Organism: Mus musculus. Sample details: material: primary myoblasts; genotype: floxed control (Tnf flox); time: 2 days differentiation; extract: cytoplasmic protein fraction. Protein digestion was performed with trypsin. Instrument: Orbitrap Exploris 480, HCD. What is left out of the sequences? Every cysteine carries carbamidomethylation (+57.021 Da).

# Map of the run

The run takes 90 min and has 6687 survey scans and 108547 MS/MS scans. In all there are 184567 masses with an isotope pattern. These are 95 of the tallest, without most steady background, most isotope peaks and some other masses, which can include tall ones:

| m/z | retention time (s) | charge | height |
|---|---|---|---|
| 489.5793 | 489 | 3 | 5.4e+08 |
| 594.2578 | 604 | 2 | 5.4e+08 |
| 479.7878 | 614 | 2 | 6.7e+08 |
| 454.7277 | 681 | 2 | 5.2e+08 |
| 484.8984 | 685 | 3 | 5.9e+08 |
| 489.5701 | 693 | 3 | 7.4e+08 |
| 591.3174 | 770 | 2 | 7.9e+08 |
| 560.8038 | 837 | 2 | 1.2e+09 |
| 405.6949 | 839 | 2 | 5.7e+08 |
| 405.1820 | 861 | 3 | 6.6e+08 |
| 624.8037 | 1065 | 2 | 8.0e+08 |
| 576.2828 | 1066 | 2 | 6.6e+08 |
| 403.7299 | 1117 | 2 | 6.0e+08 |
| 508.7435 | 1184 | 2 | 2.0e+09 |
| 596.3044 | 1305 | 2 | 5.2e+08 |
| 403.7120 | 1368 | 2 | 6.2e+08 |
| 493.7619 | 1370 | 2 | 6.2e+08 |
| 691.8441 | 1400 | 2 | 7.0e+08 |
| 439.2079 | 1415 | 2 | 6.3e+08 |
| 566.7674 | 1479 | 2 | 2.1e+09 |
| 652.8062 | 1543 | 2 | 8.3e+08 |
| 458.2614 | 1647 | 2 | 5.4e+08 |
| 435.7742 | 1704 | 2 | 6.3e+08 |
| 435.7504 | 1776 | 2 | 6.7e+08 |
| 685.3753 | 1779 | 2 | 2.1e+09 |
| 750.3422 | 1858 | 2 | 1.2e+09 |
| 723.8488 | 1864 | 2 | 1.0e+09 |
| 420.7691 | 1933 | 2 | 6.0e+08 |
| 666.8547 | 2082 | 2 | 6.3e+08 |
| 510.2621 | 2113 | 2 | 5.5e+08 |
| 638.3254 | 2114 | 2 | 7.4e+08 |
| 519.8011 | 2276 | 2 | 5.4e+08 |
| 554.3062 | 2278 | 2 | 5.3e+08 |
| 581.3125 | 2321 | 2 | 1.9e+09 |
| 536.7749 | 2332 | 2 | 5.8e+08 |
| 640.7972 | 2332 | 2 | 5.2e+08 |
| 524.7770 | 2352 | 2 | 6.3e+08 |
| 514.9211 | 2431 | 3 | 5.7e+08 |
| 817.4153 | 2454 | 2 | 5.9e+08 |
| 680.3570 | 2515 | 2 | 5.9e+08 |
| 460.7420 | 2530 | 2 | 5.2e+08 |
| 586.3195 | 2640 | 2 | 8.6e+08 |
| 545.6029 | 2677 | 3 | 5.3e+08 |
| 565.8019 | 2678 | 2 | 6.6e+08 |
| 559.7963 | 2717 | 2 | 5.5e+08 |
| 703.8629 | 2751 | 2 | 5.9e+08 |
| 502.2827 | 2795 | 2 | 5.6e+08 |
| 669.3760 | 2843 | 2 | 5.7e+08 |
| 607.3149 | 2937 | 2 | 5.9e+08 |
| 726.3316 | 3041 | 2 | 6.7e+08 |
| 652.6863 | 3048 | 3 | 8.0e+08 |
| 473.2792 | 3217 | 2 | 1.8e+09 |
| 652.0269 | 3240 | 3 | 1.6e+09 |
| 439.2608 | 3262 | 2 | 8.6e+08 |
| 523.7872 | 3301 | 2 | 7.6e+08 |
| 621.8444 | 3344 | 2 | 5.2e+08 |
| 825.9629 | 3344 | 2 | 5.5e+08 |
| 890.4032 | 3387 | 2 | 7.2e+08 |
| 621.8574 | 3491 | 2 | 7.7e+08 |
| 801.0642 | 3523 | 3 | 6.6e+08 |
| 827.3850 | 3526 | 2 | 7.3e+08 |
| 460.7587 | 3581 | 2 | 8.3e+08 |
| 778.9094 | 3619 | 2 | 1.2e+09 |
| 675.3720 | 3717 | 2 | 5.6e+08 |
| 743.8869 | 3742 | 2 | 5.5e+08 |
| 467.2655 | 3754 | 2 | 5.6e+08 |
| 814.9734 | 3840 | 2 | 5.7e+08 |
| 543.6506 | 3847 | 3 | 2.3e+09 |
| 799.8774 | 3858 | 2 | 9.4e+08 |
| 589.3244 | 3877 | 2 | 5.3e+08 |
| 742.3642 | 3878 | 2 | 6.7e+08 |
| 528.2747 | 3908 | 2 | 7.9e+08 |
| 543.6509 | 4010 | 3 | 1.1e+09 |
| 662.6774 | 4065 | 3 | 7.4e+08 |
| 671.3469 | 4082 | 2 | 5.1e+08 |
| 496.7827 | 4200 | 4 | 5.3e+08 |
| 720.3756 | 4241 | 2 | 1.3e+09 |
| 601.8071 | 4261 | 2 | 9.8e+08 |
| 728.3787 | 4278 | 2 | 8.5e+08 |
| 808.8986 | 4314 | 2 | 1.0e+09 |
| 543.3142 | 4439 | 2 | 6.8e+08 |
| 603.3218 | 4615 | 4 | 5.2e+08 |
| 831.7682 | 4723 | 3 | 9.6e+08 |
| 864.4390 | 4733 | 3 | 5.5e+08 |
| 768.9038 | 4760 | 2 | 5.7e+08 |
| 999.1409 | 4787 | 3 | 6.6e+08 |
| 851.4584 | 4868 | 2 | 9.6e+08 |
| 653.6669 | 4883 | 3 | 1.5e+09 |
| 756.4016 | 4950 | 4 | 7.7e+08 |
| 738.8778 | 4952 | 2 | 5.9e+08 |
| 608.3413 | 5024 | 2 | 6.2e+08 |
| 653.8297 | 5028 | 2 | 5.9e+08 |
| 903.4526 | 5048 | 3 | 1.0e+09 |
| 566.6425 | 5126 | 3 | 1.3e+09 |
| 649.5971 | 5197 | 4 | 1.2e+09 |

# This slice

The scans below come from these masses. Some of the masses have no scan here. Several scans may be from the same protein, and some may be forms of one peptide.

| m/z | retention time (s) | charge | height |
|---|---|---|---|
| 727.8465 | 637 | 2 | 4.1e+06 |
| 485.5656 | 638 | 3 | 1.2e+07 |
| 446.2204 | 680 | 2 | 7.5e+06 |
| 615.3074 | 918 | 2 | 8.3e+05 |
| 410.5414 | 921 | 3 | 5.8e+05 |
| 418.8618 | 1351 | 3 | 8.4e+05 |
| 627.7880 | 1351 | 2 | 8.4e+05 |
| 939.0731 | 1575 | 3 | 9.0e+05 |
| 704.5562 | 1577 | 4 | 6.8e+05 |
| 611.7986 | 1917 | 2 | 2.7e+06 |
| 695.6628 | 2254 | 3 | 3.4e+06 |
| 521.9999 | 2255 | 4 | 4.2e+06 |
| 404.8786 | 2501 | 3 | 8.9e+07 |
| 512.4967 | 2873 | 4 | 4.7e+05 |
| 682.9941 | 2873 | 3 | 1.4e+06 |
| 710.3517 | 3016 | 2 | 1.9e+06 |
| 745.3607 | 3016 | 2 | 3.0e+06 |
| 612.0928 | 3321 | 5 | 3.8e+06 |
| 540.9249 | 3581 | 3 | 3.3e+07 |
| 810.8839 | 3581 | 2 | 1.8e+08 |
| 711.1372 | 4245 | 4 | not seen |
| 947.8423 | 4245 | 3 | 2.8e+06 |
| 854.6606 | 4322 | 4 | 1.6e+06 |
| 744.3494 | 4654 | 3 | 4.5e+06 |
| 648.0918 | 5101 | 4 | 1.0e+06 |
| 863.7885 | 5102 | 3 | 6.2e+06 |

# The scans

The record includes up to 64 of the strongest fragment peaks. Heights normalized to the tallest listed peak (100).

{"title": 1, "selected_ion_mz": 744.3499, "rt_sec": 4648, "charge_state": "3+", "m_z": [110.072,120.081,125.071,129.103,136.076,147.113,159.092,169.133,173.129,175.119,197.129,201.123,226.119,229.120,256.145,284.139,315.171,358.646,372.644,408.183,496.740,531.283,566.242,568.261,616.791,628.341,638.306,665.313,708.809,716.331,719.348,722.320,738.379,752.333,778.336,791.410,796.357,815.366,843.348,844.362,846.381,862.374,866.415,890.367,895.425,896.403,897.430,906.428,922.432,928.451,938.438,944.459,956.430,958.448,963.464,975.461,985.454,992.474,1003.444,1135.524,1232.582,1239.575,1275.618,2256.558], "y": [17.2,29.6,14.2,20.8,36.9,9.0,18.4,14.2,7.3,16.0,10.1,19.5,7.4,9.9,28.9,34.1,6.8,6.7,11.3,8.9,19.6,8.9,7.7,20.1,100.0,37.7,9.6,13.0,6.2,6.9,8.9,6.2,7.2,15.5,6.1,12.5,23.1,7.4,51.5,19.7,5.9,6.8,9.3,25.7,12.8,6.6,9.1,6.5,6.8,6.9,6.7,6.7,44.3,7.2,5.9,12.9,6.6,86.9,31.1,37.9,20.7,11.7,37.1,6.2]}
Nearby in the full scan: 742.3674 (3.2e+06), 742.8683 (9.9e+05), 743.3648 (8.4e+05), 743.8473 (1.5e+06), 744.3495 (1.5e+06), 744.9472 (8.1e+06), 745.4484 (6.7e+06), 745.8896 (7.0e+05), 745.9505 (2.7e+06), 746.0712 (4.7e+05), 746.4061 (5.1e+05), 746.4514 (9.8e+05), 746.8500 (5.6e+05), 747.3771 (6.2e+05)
Peak labels:
147.11 → y1 +K
665.31 → y6
796.36 → y7 +M
895.43 → y8 +V
992.47 → y9 +P
496.74 → y9^2
1275.62 → y11 +PW
638.31 → y11^2
229.12 → b2 +LD
372.64 → b6^2
843.35 → b7 +V
956.43 → b8 +I
1239.58 → b10 +PW
129.10 → y1-H2O
778.34 → y7-H2O
975.46 → y9-NH3
566.24 → b5-H2O
938.44 → b8-H2O
201.12 → a2
110.07 → Imm-H
159.09 → Imm-W
Interpretation: LDHSMCVIPWPVMSTSENK
Match confidence: 99%
Other candidates: n/a
From: Rab9 effector protein with kelch motifs (Rabepk, Q8VCH5)

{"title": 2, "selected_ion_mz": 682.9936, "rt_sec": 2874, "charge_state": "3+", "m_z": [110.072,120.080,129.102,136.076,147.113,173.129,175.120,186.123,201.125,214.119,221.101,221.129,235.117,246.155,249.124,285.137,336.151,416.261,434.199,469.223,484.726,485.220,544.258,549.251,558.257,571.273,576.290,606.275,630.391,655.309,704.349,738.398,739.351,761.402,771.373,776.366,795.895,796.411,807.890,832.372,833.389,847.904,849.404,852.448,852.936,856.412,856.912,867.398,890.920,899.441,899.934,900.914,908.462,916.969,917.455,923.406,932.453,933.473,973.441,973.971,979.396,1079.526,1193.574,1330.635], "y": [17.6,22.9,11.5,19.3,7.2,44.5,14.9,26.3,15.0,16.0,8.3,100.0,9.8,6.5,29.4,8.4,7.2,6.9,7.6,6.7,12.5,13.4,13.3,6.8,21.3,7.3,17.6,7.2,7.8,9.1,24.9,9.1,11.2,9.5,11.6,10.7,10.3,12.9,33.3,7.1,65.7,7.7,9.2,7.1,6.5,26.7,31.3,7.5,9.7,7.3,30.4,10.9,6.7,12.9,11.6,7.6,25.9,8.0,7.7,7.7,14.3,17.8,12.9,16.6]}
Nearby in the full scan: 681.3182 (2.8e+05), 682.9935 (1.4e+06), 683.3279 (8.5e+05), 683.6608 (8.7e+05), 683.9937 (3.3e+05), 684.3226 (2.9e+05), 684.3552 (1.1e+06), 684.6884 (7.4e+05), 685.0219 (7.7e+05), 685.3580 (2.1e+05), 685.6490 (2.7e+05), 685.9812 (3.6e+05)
Peak labels:
175.12 → y1 +R
416.26 → y3 +LQ
576.29 → y4 +C
704.35 → y5 +Q
833.39 → y6 +E
932.45 → y7 +V
1079.53 → y8 +F
1193.57 → y9 +N
1330.64 → y10 +H
739.35 → y11^2 +F
807.89 → y12^2 +H
856.41 → y13^2 +P
571.27 → y13^3
899.93 → y14^2 +S
973.44 → y15^2 +F
249.12 → b2 +TF
336.15 → b3 +S
484.73 → b8^2
558.26 → b9^2 +F
847.90 → y13-NH3^2
890.92 → y14-H2O^2
549.25 → b9-H2O^2
221.13 → a2
235.12 → internal PH
285.14 → internal HF
469.22 → internal FSPH
110.07 → Imm-H
120.08 → Imm-F
856.91 → y13^2 13C
Interpretation: TFSPHFHNFVEQCLQR
Match confidence: 99%
Other candidates: n/a
From: STE20-related kinase adapter protein alpha (Strada, Q3UUJ4)

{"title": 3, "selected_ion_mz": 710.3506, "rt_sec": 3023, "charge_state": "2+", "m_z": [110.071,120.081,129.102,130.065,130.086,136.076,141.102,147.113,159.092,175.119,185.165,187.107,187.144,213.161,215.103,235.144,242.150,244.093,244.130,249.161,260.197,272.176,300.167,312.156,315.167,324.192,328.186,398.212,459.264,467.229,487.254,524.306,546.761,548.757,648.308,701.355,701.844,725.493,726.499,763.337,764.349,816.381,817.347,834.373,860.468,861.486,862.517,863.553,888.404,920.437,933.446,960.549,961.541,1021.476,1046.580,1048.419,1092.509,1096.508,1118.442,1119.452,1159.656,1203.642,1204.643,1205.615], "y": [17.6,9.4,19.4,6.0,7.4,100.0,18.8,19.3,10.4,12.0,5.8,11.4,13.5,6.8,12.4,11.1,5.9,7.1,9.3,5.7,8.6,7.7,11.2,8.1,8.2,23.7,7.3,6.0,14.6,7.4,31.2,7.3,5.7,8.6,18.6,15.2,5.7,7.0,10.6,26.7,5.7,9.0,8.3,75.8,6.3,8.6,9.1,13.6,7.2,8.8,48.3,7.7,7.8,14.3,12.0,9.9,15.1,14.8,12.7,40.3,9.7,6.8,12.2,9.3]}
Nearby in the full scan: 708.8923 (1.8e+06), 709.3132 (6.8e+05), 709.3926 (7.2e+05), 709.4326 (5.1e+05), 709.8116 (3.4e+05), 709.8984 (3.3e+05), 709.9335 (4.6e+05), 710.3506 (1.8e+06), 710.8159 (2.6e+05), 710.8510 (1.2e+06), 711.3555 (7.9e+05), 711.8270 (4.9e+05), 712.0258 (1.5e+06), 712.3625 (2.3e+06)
Peak labels:
147.11 → y1 +K
398.21 → y3 +NH
648.31 → y5 +SY
763.34 → y6 +D
834.37 → y7 +A
933.45 → y8 +V
467.23 → y8^2
1096.51 → y9 +Y
548.76 → y9^2
324.19 → b3 +[Gln->pyro-Glu]-QVL
487.25 → b4 +Y
129.10 → y1-H2O
130.09 → y1-NH3
817.35 → y7-NH3
701.84 → precursor-NH3^2
185.17 → internal VL-CO
213.16 → internal VL
110.07 → Imm-H
136.08 → Imm-Y
Interpretation: [Gln->pyro-Glu]-QVLYVADSYNHK
Match confidence: 99%
Other candidates: n/a
From: NHL repeat-containing protein 2 (Nhlrc2, Q8BZW8)

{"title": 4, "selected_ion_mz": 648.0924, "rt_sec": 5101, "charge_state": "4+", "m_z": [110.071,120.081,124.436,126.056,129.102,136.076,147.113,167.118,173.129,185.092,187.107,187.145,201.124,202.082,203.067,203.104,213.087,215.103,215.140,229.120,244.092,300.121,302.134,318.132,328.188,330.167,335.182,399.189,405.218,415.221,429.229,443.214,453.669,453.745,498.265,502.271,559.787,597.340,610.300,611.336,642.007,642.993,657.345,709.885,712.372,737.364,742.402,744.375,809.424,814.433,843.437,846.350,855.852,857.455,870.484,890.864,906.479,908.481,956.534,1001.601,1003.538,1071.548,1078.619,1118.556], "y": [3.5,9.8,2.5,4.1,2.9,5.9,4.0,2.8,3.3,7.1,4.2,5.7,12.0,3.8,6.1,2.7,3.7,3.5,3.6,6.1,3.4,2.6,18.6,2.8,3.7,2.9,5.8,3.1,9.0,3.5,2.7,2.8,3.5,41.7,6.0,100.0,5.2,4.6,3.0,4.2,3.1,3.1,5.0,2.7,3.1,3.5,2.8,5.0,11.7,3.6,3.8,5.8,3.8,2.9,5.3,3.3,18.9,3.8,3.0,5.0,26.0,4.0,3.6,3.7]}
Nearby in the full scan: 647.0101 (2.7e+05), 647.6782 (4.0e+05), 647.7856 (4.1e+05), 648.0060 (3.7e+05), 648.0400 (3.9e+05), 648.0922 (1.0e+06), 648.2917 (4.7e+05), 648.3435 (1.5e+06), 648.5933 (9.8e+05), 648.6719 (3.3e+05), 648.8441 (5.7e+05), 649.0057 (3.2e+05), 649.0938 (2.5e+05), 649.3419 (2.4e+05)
Peak labels:
597.34 → y5
712.37 → y6 +D
809.42 → y7 +P
405.22 → y7^2
906.48 → y8 +P
453.75 → y8^2
1003.54 → y9 +P
502.27 → y9^2
335.18 → y9^3
1118.56 → y10 +D
559.79 → y10^2
610.30 → y11^2 +T
203.07 → b2 +SD
302.13 → b3 +V
415.22 → b4 +L
744.38 → b7 +TLD
843.44 → b8 +V
956.53 → b9 +L
1071.55 → b10 +D
498.27 → b5-H2O
611.34 → b6-H2O
173.13 → internal VT-CO
185.09 → internal DP-CO
187.11 → internal VS
187.15 → internal LT-CO
201.12 → internal VT
203.10 → internal TT
213.09 → internal DP
215.10 → internal DV
215.14 → internal LT
229.12 → internal LD
300.12 → internal TTD-H2O
318.13 → internal TTD
328.19 → internal DVL
330.17 → internal TLD
443.21 → internal DVLD
110.07 → Imm-H
Interpretation: SDVLTLDVLDVVTTDPPPDVHVSR
Match confidence: 99%
Other candidates: n/a
From: Cytokine receptor-like factor 1 (Crlf1, Q9JM58)

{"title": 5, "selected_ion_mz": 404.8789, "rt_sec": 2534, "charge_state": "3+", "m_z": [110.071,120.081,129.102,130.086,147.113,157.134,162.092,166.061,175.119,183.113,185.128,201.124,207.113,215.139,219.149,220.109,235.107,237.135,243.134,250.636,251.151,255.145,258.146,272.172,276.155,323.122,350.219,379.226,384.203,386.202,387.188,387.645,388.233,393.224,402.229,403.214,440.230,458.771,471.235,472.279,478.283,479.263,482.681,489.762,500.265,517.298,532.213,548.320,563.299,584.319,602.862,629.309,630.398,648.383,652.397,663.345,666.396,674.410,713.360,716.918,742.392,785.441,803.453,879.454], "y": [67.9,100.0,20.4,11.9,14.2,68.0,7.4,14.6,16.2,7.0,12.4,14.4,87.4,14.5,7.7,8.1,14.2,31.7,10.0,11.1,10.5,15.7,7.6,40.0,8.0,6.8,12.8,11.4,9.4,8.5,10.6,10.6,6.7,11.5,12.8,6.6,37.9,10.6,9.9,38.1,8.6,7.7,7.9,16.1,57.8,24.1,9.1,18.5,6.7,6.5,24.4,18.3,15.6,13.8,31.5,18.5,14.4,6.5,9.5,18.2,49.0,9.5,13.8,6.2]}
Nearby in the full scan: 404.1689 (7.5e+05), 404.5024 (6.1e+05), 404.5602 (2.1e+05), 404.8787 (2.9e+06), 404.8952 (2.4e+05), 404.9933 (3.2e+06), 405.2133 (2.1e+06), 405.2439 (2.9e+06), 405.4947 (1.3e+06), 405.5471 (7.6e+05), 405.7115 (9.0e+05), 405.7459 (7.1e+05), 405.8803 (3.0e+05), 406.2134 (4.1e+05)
Peak labels:
175.12 → y1 +R
500.27 → y4 +TSH
250.64 → y4^2
629.31 → y5 +E
237.14 → b2 +VH
350.22 → b3 +I
584.32 → b5 +HP
713.36 → b6 +E
110.07 → Imm-H
Interpretation: VHIHPETSHR
Match confidence: 80%
Other candidates: n/a
From: Regulator of telomere elongation helicase 1 (Rtel1, Q0VGM9), if the peptide is right

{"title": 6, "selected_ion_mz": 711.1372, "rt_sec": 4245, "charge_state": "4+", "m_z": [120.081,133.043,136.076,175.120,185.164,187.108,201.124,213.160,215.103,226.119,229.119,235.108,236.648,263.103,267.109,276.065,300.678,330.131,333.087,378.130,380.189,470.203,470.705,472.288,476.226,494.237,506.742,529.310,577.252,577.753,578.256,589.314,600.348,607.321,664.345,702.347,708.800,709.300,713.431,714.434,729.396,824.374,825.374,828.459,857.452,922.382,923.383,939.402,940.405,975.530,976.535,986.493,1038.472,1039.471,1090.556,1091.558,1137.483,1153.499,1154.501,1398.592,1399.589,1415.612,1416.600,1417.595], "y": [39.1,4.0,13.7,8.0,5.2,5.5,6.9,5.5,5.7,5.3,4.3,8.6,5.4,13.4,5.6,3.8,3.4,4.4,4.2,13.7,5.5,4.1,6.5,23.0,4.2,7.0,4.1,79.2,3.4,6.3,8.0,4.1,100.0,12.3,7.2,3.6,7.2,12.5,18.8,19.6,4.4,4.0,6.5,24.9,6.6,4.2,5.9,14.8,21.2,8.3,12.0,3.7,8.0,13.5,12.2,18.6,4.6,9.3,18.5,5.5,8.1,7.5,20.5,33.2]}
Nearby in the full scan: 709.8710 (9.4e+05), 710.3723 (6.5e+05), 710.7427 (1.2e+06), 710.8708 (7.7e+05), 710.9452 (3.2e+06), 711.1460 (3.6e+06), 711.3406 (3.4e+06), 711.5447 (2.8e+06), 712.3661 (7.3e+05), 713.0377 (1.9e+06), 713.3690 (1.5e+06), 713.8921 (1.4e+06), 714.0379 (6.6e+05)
Peak labels:
175.12 → y1 +R
600.35 → y5
300.68 → y5^2
729.40 → y6 +E
857.45 → y7 +Q
986.49 → y8 +E
213.16 → b2 +IV
185.16 → a2
702.35 → internal PEIQYA
120.08 → Imm-F
136.08 → Imm-Y
Interpretation: IVIFQSKPEIQYAPQLEQEPTNLR
Match confidence: 90%
Other candidates: n/a
From: Transmembrane protein 59 (Tmem59, Q9QY73)
Likely interfering peptide: EHINLGCDVDFDIAGPSIR, charge 3, m/z 710.01; its peaks: b2 267.11, y4 472.29, b4 494.24, y5 529.31, b5 607.32, b6 664.35, y7 713.43, b7 824.37, y8 828.46, b8 939.40, y9 975.53, b9 1038.47, y10 1090.56, b10 1153.50

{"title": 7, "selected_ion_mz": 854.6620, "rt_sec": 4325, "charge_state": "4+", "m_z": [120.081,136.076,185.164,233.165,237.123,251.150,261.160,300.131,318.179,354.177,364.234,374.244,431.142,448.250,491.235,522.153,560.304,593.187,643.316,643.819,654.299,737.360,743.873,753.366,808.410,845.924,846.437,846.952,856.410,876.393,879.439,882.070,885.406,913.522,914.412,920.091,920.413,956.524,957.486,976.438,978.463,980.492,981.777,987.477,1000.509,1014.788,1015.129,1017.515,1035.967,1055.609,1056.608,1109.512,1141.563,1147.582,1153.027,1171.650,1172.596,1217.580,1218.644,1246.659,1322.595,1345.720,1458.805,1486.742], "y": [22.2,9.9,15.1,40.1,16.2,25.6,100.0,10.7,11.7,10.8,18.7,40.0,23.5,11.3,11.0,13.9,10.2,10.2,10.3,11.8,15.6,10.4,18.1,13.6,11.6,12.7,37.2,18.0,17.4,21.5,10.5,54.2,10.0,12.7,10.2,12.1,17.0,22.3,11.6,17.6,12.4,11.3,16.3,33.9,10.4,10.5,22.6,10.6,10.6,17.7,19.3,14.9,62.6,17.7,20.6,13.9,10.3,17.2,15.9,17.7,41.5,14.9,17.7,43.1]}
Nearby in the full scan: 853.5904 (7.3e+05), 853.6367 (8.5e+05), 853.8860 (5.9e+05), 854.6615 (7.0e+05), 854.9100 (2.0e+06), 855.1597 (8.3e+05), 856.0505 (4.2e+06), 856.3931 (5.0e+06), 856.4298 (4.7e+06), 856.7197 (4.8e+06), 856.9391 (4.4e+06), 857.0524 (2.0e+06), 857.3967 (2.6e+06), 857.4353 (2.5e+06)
Peak labels:
448.25 → y4
643.32 → y11^2
885.41 → y15^2
1035.97 → y18^2 +SDV
1109.51 → y19^2 +F
1153.03 → y20^2 +S
1322.60 → y23^2 +PNQ
882.07 → y23^3
920.09 → y24^3 +N
981.78 → y27^3 +GGA
1014.79 → y28^3 +V
261.16 → b2 +IF
374.24 → b3 +I
876.39 → y15-H2O^2
233.17 → a2
300.13 → internal GGAN
120.08 → Imm-F
643.82 → y11^2 13C
1015.13 → y28^3 13C
Interpretation: IFIVGGANPNQSFSDVHTMDLGTHQWDTATR
Match confidence: 90%
Other candidates: n/a
From: Rab9 effector protein with kelch motifs (Rabepk, Q8VCH5)

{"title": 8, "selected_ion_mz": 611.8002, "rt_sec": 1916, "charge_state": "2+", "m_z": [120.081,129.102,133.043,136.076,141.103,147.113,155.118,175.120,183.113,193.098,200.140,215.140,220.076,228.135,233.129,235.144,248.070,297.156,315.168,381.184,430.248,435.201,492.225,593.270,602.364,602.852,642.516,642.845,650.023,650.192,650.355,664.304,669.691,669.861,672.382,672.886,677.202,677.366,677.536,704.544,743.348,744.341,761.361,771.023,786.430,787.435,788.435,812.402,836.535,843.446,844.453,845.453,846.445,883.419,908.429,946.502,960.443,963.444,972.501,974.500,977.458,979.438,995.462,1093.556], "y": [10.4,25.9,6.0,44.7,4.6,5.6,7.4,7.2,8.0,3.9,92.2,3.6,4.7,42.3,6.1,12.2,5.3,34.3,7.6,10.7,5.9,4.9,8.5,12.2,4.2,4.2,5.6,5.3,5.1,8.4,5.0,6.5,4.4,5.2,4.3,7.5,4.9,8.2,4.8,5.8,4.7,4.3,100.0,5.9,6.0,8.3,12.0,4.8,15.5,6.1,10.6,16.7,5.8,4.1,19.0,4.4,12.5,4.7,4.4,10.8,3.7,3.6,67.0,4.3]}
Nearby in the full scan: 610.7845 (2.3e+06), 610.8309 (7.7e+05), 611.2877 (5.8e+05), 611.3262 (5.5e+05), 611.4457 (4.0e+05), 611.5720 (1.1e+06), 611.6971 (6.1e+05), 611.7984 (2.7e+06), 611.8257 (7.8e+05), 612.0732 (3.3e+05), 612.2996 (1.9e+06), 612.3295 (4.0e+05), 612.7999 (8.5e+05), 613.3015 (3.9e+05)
Peak labels:
147.11 → y1 +K
435.20 → y3 +CQ
492.23 → y4 +G
593.27 → y5 +T
664.30 → y6 +A
761.36 → y7 +P
381.18 → y7^2
908.43 → y8 +F
995.46 → y9 +S
228.14 → b2 +NI
315.17 → b3 +S
129.10 → y1-H2O
743.35 → y7-H2O
744.34 → y7-NH3
977.46 → y9-H2O
297.16 → b3-H2O
200.14 → a2
120.08 → Imm-F
133.04 → Imm-C(cam)
Interpretation: NISFPATGCQK
Match confidence: 99%
Other candidates: n/a
From: Small ribosomal subunit protein eS6 (Rps6, P62754)

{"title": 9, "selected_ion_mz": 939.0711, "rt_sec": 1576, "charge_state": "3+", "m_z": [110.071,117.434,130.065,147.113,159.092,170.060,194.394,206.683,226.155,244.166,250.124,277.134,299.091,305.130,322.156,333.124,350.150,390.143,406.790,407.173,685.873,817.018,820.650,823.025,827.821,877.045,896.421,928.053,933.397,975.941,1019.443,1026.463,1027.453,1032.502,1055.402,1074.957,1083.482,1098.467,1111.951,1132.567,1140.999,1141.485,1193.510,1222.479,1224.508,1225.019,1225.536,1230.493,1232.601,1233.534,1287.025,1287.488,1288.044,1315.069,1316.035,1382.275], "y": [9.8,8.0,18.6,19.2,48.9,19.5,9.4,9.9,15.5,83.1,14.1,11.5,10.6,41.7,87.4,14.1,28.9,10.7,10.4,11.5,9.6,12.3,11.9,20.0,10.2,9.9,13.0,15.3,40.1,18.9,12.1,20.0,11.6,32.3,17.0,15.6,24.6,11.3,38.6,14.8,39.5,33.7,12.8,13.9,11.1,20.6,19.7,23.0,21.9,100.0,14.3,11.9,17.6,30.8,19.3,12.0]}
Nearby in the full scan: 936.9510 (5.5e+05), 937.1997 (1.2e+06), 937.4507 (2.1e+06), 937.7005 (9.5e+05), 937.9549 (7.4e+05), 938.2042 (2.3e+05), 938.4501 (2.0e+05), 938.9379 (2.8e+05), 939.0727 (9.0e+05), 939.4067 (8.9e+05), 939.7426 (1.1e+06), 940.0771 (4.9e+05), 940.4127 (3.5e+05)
Peak labels:
147.11 → y1 +K
244.17 → y2 +P
1032.50 → y9
1232.60 → y11 +TV
975.94 → y16^2
1026.46 → y17^2 +T
1083.48 → y18^2 +N
1141.00 → y19^2 +D
1233.53 → y21^2 +GQ
1315.07 → y22^2 +Y
877.05 → y22^3
350.15 → b2 +WY
407.17 → b3 +G
226.16 → y2-H2O
1074.96 → y18-NH3^2
1224.51 → y21-H2O^2
1225.02 → y21-NH3^2
322.16 → a2
933.40 → precursor-NH3^3
110.07 → Imm-H
159.09 → Imm-W
Interpretation: WYGQDNTCEEYHTVGPHSCHIPK
Match confidence: 99%
Other candidates: n/a
From: Cytokine receptor-like factor 1 (Crlf1, Q9JM58)

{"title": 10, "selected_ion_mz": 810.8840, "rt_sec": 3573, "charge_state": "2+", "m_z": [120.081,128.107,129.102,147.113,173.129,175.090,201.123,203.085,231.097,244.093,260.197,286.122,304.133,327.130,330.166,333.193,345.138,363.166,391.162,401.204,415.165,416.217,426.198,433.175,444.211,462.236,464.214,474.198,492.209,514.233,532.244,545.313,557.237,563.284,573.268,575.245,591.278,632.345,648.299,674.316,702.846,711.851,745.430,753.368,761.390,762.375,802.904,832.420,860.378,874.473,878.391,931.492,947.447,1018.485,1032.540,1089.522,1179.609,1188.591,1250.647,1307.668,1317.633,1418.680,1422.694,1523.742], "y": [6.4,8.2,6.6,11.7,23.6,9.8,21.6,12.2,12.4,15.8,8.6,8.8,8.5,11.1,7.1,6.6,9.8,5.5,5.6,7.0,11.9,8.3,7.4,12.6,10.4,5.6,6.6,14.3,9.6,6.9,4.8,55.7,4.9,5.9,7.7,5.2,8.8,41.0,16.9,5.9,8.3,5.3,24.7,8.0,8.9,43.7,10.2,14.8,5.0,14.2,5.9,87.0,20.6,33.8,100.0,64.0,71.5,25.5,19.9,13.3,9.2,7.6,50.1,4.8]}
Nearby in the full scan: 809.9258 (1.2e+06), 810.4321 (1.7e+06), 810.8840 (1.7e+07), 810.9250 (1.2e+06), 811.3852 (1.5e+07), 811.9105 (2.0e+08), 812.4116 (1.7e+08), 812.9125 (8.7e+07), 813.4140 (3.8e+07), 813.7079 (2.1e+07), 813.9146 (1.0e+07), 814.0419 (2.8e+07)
Peak labels:
147.11 → y1 +K
333.19 → y2 +W
462.24 → y3 +E
591.28 → y4 +E
648.30 → y5 +G
761.39 → y6 +L
832.42 → y7 +A
947.45 → y8 +D
1018.49 → y9 +A
1089.52 → y10 +A
1188.59 → y11 +V
1317.63 → y12 +E
1418.68 → y13 +T
203.09 → b2 +MA
304.13 → b3 +T
433.18 → b4 +E
532.24 → b5 +V
674.32 → b7 +AA
860.38 → b9 +DA
129.10 → y1-H2O
573.27 → y4-H2O
286.12 → b3-H2O
415.17 → b4-H2O
514.23 → b5-H2O
175.09 → a2
330.17 → internal TEV
401.20 → internal ATEV
Interpretation: MATEVAADALGEEWK
Match confidence: 99%
Other candidates: n/a
From: Small ribosomal subunit protein eS6 (Rps6, P62754)

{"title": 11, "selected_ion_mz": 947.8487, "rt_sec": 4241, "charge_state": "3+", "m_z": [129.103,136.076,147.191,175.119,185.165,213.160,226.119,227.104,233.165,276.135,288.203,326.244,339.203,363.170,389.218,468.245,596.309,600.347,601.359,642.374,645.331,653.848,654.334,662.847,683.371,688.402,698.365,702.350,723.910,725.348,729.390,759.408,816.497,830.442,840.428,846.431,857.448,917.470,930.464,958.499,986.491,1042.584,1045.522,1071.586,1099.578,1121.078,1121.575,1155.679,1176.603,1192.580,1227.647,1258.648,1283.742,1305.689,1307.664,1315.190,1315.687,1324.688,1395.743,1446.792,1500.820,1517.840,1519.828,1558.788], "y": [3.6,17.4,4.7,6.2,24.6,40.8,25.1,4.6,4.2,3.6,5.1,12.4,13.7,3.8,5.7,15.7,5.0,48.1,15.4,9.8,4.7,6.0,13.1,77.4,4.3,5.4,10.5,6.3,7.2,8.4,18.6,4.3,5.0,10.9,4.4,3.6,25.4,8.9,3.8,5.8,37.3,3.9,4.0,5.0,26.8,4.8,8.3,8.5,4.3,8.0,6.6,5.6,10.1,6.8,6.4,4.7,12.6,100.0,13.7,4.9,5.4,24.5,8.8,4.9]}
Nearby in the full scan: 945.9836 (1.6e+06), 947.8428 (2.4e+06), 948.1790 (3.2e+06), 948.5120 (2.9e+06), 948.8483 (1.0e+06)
The same neutral mass as scan 6, in a different charge state and at about the same time. Shared peaks include that scan's b2, y1, y5, y6, y7 and y8.
Peak labels:
175.12 → y1 +R
288.20 → y2 +L
600.35 → y5 +PTN
729.39 → y6 +E
857.45 → y7 +Q
986.49 → y8 +E
1099.58 → y9 +L
1227.65 → y10 +Q
1324.69 → y11 +P
662.85 → y11^2
1395.74 → y12 +A
698.37 → y12^2
1558.79 → y13 +Y
1121.08 → y19^2
1258.65 → y21^2 +FQ
1315.19 → y22^2 +I
213.16 → b2 +IV
326.24 → b3 +I
688.40 → b6 +FQS
816.50 → b7 +K
1042.58 → b9 +PE
1155.68 → b10 +I
1283.74 → b11 +Q
642.37 → b11^2
1446.79 → b12 +Y
723.91 → b12^2
1517.84 → b13 +A
840.43 → y7-NH3
1307.66 → y11-NH3
653.85 → y11-H2O^2
654.33 → y11-NH3^2
1176.60 → y20-NH3^2
1500.82 → b13-NH3
185.17 → a2
226.12 → internal PQ
227.10 → internal PE
276.14 → internal FQ
339.20 → internal PQL
363.17 → internal FQS
389.22 → internal IFQ
468.25 → internal PEIQ
702.35 → internal PEIQYA
725.35 → internal PQLEQE
136.08 → Imm-Y
1121.58 → y19^2 13C
1315.69 → y22^2 13C
Interpretation: IVIFQSKPEIQYAPQLEQEPTNLR
Match confidence: 99%
Other candidates: n/a
From: Transmembrane protein 59 (Tmem59, Q9QY73)

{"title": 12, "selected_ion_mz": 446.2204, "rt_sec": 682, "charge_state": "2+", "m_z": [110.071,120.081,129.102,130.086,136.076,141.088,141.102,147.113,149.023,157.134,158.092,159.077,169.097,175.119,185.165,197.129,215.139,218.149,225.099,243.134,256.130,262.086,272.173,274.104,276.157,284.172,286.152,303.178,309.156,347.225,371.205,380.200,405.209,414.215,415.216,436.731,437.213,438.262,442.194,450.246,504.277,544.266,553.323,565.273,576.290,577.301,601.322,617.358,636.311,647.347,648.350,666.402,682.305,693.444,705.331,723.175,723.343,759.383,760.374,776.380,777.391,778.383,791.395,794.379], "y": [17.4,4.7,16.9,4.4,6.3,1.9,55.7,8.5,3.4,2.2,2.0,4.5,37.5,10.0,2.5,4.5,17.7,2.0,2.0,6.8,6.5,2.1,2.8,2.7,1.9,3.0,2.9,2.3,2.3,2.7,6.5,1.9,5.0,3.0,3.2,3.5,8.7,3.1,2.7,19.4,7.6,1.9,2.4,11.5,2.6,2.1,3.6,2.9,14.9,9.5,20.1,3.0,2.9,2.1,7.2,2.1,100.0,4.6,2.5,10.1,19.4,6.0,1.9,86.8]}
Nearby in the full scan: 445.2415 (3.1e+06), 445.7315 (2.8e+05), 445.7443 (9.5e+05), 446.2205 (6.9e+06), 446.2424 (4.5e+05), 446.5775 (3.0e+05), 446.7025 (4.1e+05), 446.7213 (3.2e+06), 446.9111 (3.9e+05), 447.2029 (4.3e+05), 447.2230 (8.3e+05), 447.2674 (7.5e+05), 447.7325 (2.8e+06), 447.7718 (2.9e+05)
Peak labels:
175.12 → y1 +R
303.18 → y2 +Q
450.25 → y3 +F
565.27 → y4 +D
636.31 → y5 +A
723.34 → y6 +S
794.38 → y7 +A
169.10 → b2 +PA
256.13 → b3 +S
442.19 → b5 +AD
158.09 → y1-NH3
286.15 → y2-NH3
705.33 → y6-H2O
309.16 → b4-H2O
141.10 → a2
437.21 → precursor-H2O^2
159.08 → internal AS
274.10 → internal SAD
120.08 → Imm-F
Interpretation: PASADFQR
Match confidence: 99%
Other candidates: n/a
From: Immunoglobulin-binding protein 1 (Igbp1, Q61249)

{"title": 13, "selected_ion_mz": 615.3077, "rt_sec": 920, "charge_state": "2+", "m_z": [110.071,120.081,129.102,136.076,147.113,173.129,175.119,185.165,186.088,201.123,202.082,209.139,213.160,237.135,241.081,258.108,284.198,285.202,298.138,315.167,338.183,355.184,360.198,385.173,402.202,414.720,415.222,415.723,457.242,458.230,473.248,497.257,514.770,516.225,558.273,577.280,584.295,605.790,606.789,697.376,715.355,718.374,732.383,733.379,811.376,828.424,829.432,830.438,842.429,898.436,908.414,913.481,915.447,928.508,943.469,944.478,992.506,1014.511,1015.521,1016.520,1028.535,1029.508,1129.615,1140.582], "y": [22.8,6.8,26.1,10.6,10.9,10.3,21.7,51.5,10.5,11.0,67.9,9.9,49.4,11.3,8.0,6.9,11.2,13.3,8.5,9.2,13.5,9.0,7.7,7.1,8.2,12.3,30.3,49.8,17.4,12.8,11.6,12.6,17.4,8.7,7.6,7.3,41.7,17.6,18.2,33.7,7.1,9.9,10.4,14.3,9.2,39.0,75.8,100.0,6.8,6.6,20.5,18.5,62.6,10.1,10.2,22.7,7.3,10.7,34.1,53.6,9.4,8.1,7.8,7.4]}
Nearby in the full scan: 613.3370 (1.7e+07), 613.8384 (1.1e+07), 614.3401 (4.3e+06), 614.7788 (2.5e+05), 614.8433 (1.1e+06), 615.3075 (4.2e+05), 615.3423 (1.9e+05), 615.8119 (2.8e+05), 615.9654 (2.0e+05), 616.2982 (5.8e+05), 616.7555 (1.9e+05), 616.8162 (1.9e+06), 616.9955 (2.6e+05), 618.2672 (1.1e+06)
Peak labels:
175.12 → y1 +R
360.20 → y3 +GQ
497.26 → y4 +H
584.30 → y5 +S
697.38 → y6 +I
828.42 → y7 +M
915.45 → y8 +S
458.23 → y8^2
1028.54 → y9 +L
514.77 → y9^2
202.08 → b2 +SN
315.17 → b3 +L
402.20 → b4 +S
898.44 → y8-NH3
298.14 → b3-NH3
385.17 → b4-NH3
715.36 → b7-H2O
606.79 → precursor-NH3^2
338.18 → internal ISH
110.07 → Imm-H
Interpretation: SNLSMISHGQR
Match confidence: 99%
Other candidates: n/a
From: STE20-related kinase adapter protein alpha (Strada, Q3UUJ4)

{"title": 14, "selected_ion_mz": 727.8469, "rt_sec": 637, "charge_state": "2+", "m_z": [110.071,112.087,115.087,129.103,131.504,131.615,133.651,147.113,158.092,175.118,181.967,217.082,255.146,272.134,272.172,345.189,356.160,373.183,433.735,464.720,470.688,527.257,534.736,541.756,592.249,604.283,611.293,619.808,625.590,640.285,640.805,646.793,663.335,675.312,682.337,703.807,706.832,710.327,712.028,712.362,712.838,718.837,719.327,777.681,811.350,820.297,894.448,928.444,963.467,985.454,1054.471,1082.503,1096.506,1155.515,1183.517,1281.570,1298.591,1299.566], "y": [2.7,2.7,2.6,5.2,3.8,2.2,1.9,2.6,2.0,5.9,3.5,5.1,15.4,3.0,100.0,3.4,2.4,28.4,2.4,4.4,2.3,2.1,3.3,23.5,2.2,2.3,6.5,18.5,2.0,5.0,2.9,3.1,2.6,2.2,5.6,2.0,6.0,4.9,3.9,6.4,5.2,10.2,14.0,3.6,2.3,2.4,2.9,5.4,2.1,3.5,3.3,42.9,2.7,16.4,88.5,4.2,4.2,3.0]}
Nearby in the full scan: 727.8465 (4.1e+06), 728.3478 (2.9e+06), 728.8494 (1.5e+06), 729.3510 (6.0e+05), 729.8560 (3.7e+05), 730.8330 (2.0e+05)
Peak labels:
175.12 → y1 +R
272.17 → y2 +P
464.72 → y9^2
985.45 → y10 +G
1082.50 → y11 +P
541.76 → y11^2
619.81 → y12^2 +R
217.08 → b2 +SE
373.18 → b3 +R
527.26 → b5 +PG
894.45 → b10
1054.47 → b11 +C
1183.52 → b12 +E
158.09 → y1-NH3
255.15 → y2-NH3
611.29 → y12-NH3^2
356.16 → b3-NH3
345.19 → a3
1155.52 → a12
718.84 → precursor-H2O^2
719.33 → precursor-NH3^2
112.09 → Imm-R-NH3
Interpretation: SERPGPGGGVCEPR
Match confidence: 99%
Other candidates: n/a
From: Cytokine receptor-like factor 1 (Crlf1, Q9JM58)

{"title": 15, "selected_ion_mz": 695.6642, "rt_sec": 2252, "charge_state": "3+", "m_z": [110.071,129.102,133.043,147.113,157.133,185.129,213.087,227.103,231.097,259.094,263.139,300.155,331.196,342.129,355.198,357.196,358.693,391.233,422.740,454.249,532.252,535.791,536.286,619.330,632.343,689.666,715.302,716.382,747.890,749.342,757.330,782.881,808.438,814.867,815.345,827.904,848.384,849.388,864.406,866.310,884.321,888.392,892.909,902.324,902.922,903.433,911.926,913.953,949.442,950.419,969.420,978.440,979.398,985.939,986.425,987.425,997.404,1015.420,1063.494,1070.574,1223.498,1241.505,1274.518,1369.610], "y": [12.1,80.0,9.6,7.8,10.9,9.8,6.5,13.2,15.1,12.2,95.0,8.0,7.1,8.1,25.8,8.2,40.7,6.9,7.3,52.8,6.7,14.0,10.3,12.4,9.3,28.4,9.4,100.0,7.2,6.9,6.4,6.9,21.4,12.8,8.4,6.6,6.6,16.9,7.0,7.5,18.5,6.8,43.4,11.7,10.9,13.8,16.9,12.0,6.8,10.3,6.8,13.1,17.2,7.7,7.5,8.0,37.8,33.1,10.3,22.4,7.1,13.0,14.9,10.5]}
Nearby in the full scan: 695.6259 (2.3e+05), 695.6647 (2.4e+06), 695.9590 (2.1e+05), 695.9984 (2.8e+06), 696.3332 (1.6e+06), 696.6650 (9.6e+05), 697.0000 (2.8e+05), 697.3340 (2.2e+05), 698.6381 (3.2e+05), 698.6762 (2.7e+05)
Peak labels:
263.14 → y2 +PF
391.23 → y3 +K
619.33 → y5 +PM
716.38 → y6 +P
358.69 → y6^2
422.74 → y7^2 +K
1070.57 → y9 +PE
535.79 → y9^2
747.89 → y13^2
827.90 → y14^2 +C
913.95 → y16^2 +TA
259.09 → b2 +EE
902.32 → b8
1015.42 → b9 +L
1241.51 → b11 +PE
1369.61 → b12 +K
911.93 → b16^2
342.13 → b3-H2O
884.32 → b8-H2O
997.40 → b9-H2O
1223.50 → b11-H2O
902.92 → b16-H2O^2
231.10 → a2
987.43 → a9
689.67 → precursor-H2O^3
227.10 → internal PE
355.20 → internal PEK
357.20 → internal PMK
454.25 → internal KPPM
110.07 → Imm-H
133.04 → Imm-C(cam)
Interpretation: EETACHSSLPEKPPMKPF
Match confidence: 99%
Other candidates: n/a
From: Immunoglobulin-binding protein 1 (Igbp1, Q61249)

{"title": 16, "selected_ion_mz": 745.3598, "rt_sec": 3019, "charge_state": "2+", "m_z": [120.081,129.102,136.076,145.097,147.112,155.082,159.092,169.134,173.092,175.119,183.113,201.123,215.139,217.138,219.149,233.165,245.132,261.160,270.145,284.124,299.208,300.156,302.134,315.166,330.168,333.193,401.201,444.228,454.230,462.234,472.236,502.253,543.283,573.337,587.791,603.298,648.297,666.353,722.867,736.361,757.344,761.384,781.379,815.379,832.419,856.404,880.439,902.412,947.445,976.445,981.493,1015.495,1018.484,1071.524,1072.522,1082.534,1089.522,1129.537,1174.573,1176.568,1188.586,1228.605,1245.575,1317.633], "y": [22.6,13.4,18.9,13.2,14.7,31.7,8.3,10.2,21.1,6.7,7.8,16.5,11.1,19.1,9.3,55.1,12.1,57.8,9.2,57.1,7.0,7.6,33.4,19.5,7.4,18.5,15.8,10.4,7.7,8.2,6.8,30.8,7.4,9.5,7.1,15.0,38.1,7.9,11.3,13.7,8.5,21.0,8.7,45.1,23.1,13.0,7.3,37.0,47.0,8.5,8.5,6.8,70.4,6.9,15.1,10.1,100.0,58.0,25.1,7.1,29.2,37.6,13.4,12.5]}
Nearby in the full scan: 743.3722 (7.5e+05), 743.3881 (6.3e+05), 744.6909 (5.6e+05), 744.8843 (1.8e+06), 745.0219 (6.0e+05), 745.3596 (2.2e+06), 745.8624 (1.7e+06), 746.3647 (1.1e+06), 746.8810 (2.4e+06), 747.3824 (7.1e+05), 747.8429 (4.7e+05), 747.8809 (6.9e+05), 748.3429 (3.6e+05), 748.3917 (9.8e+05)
Relative to scan 10, the neutral mass is about 131.05 Da lighter. The peaks in common include that scan's y5, y6, y7, y8, y9, y10, y11 and y12. Shifted by that mass: scan 10's b4 to 302.13 (b3 here), b5 to 401.20 (b4 here).
Peak labels:
147.11 → y1 +K
333.19 → y2 +W
462.23 → y3 +E
648.30 → y5 +GE
761.38 → y6 +L
832.42 → y7 +A
947.45 → y8 +D
1018.48 → y9 +A
1089.52 → y10 +A
1188.59 → y11 +V
1317.63 → y12 +E
173.09 → b2 +AT
302.13 → b3 +E
401.20 → b4 +V
472.24 → b5 +A
129.10 → y1-H2O
444.23 → y3-H2O
155.08 → b2-H2O
284.12 → b3-H2O
454.23 → b5-H2O
145.10 → a2
736.36 → precursor-H2O^2
300.16 → internal EVA
330.17 → internal TEV
159.09 → Imm-W
Interpretation: ATEVAADALGEEWK
Match confidence: 99%
Other candidates: n/a
From: Small ribosomal subunit protein eS6 (Rps6, P62754)

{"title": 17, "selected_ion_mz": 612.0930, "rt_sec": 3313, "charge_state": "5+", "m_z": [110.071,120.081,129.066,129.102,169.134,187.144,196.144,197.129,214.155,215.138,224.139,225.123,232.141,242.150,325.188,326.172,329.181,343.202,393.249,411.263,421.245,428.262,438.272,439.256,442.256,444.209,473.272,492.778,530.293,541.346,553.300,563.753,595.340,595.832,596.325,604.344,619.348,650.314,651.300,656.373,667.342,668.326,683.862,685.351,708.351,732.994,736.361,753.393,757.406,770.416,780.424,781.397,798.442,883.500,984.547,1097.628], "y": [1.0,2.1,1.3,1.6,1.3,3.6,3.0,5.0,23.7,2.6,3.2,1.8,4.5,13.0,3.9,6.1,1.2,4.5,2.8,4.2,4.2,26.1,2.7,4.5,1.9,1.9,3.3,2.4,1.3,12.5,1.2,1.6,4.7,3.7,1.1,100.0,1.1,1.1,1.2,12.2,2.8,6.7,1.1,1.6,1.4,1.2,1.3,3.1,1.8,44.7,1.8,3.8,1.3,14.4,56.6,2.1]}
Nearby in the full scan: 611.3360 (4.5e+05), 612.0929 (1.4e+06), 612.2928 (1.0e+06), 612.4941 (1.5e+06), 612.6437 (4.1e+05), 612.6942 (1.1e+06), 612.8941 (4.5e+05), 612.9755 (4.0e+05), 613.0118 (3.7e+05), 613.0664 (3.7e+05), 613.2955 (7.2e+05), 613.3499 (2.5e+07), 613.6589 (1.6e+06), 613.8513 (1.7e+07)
Peak labels:
473.27 → y4
650.31 → b5
129.10 → y1-H2O
110.07 → Imm-H
120.08 → Imm-F
Interpretation: EHFVHFLTQCHCYHVAEFQLPQTK
Match confidence: 60%
Other candidates: n/a
From: Immunoglobulin-binding protein 1 (Igbp1, Q61249), if the peptide is right

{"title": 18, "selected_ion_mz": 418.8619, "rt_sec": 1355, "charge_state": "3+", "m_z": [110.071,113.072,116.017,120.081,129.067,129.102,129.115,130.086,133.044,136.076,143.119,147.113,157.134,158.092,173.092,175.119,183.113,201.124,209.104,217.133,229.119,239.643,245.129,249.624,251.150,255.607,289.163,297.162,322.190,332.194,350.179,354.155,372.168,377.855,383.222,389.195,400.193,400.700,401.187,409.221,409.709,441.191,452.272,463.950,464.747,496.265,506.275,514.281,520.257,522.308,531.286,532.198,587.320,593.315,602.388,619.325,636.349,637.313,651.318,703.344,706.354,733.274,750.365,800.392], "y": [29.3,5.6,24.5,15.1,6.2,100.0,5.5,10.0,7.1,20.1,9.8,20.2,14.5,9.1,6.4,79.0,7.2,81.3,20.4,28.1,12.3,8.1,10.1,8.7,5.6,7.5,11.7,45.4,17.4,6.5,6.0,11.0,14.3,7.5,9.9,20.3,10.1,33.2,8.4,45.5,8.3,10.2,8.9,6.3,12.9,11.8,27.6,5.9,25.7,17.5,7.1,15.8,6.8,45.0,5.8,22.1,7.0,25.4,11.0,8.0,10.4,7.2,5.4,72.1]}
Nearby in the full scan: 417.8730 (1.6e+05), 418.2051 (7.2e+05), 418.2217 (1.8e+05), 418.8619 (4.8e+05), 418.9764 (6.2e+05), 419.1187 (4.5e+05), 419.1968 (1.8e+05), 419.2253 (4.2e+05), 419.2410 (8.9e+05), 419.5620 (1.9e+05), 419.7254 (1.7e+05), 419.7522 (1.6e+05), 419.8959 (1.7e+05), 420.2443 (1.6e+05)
Peak labels:
175.12 → y1 +R
322.19 → y2 +F
409.22 → y3 +S
522.31 → y4 +L
636.35 → y5 +N
209.10 → b2 +HA
372.17 → b3 +Y
532.20 → b4 +C
733.27 → b6 +SN
158.09 → y1-NH3
619.33 → y5-NH3
706.35 → y6-NH3
354.16 → b3-H2O
110.07 → Imm-H
120.08 → Imm-F
129.12 → Imm-R
133.04 → Imm-C(cam)
136.08 → Imm-Y
Interpretation: HAYCSNLSFR
Match confidence: 99%
Other candidates: n/a
From: Cytokine receptor-like factor 1 (Crlf1, Q9JM58)

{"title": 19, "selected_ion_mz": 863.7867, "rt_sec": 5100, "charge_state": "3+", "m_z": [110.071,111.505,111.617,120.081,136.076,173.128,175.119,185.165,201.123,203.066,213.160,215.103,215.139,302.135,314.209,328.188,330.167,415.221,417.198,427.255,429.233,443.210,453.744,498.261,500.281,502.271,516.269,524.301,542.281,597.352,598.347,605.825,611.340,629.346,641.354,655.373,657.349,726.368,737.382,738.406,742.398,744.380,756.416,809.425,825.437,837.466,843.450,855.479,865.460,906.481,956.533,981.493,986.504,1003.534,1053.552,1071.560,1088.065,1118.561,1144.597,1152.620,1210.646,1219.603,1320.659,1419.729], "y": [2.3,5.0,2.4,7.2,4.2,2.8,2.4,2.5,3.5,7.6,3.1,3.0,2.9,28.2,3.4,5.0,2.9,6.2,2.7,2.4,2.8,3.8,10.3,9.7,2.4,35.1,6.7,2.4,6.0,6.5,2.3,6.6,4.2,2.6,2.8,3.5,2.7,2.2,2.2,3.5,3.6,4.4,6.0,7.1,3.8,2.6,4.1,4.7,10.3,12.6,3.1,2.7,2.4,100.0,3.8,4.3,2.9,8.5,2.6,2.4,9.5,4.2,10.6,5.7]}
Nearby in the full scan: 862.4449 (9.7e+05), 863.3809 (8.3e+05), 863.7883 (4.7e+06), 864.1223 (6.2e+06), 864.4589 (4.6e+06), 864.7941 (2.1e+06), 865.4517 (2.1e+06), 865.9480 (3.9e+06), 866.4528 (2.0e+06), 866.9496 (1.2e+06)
Same neutral mass as scan 4, in a different charge state and at about the same time. The peaks in common include that scan's b10, y5, y7, y8, y8^2, y9, y9^2 and y10.
Peak labels:
175.12 → y1 +R
597.35 → y5
809.43 → y7 +PD
906.48 → y8 +P
453.74 → y8^2
1003.53 → y9 +P
502.27 → y9^2
1118.56 → y10 +D
1219.60 → y11 +T
1320.66 → y12 +T
1419.73 → y13 +V
1088.07 → y20^2
1144.60 → y21^2 +L
203.07 → b2 +SD
302.14 → b3 +V
415.22 → b4 +L
516.27 → b5 +T
629.35 → b6 +L
744.38 → b7 +D
843.45 → b8 +V
956.53 → b9 +L
1071.56 → b10 +D
986.50 → y9-NH3
498.26 → b5-H2O
611.34 → b6-H2O
726.37 → b7-H2O
825.44 → b8-H2O
1053.55 → b10-H2O
1152.62 → b11-H2O
173.13 → internal VT-CO
185.17 → internal VL-CO
201.12 → internal VT
213.16 → internal VL
215.10 → internal DV
215.14 → internal LT
314.21 → internal VLT
328.19 → internal DVL
330.17 → internal TLD
417.20 → internal VTTD
427.26 → internal VLDV
429.23 → internal DVLT
110.07 → Imm-H
Interpretation: SDVLTLDVLDVVTTDPPPDVHVSR
Match confidence: 99%
Other candidates: n/a
From: Cytokine receptor-like factor 1 (Crlf1, Q9JM58)

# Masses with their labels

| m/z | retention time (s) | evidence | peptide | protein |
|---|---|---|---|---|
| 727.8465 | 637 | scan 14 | SERPGPGGGVCEPR | Crlf1 |
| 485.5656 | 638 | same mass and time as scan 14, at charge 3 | SERPGPGGGVCEPR | Crlf1 |
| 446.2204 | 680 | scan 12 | PASADFQR | Igbp1 |
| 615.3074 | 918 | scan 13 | SNLSMISHGQR | Strada |
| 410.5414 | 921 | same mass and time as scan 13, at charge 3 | SNLSMISHGQR | Strada |
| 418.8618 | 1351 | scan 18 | HAYCSNLSFR | Crlf1 |
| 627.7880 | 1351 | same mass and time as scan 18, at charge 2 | HAYCSNLSFR | Crlf1 |
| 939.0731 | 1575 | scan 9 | WYGQDNTCEEYHTVGPHSCHIPK | Crlf1 |
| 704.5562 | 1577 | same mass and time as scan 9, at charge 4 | WYGQDNTCEEYHTVGPHSCHIPK | Crlf1 |
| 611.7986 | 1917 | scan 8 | NISFPATGCQK | Rps6 |
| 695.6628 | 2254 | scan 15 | EETACHSSLPEKPPMKPF | Igbp1 |
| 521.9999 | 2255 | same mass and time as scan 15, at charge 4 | EETACHSSLPEKPPMKPF | Igbp1 |
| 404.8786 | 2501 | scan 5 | VHIHPETSHR (uncertain) | Rtel1, if the peptide is right |
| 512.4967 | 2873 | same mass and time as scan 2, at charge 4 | TFSPHFHNFVEQCLQR | Strada |
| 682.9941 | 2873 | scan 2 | TFSPHFHNFVEQCLQR | Strada |
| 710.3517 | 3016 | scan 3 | [Gln->pyro-Glu]-QVLYVADSYNHK | Nhlrc2 |
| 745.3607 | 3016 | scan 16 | ATEVAADALGEEWK | Rps6 |
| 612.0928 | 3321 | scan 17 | EHFVHFLTQCHCYHVAEFQLPQTK (uncertain) | Igbp1, if the peptide is right |
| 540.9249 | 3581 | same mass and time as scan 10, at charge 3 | MATEVAADALGEEWK | Rps6 |
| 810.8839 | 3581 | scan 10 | MATEVAADALGEEWK | Rps6 |
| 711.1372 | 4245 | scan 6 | IVIFQSKPEIQYAPQLEQEPTNLR | Tmem59 |
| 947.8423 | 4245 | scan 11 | IVIFQSKPEIQYAPQLEQEPTNLR | Tmem59 |
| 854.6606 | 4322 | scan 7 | IFIVGGANPNQSFSDVHTMDLGTHQWDTATR | Rabepk |
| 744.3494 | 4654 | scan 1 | LDHSMCVIPWPVMSTSENK | Rabepk |
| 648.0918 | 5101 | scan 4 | SDVLTLDVLDVVTTDPPPDVHVSR | Crlf1 |
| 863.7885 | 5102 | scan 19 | SDVLTLDVLDVVTTDPPPDVHVSR | Crlf1 |

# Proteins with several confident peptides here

- Scans 1 and 7: 2 peptides of Rab9 effector protein with kelch motifs (Rabepk, Q8VCH5). These scans cover residues 58-88 and 302-320 of its 380 residues.
- Scans 2 and 13: 2 peptides of STE20-related kinase adapter protein alpha (Strada, Q3UUJ4). These scans cover residues 216-226 and 347-362 of its 431 residues.
- Scans 4, 9, 14, 18 and 19: 4 peptides of Cytokine receptor-like factor 1 (Crlf1, Q9JM58). These scans cover residues 180-202, 225-248, 344-357 and 380-389 of its 425 residues.
- Scans 8, 10 and 16: 3 peptides of Small ribosomal subunit protein eS6 (Rps6, P62754). These scans cover residues 4-14 and 32-46 of its 249 residues.
- Scans 12 and 15: 2 peptides of Immunoglobulin-binding protein 1 (Igbp1, Q61249). These scans cover residues 227-244 and 289-296 of its 340 residues. Scan 17 may belong here too.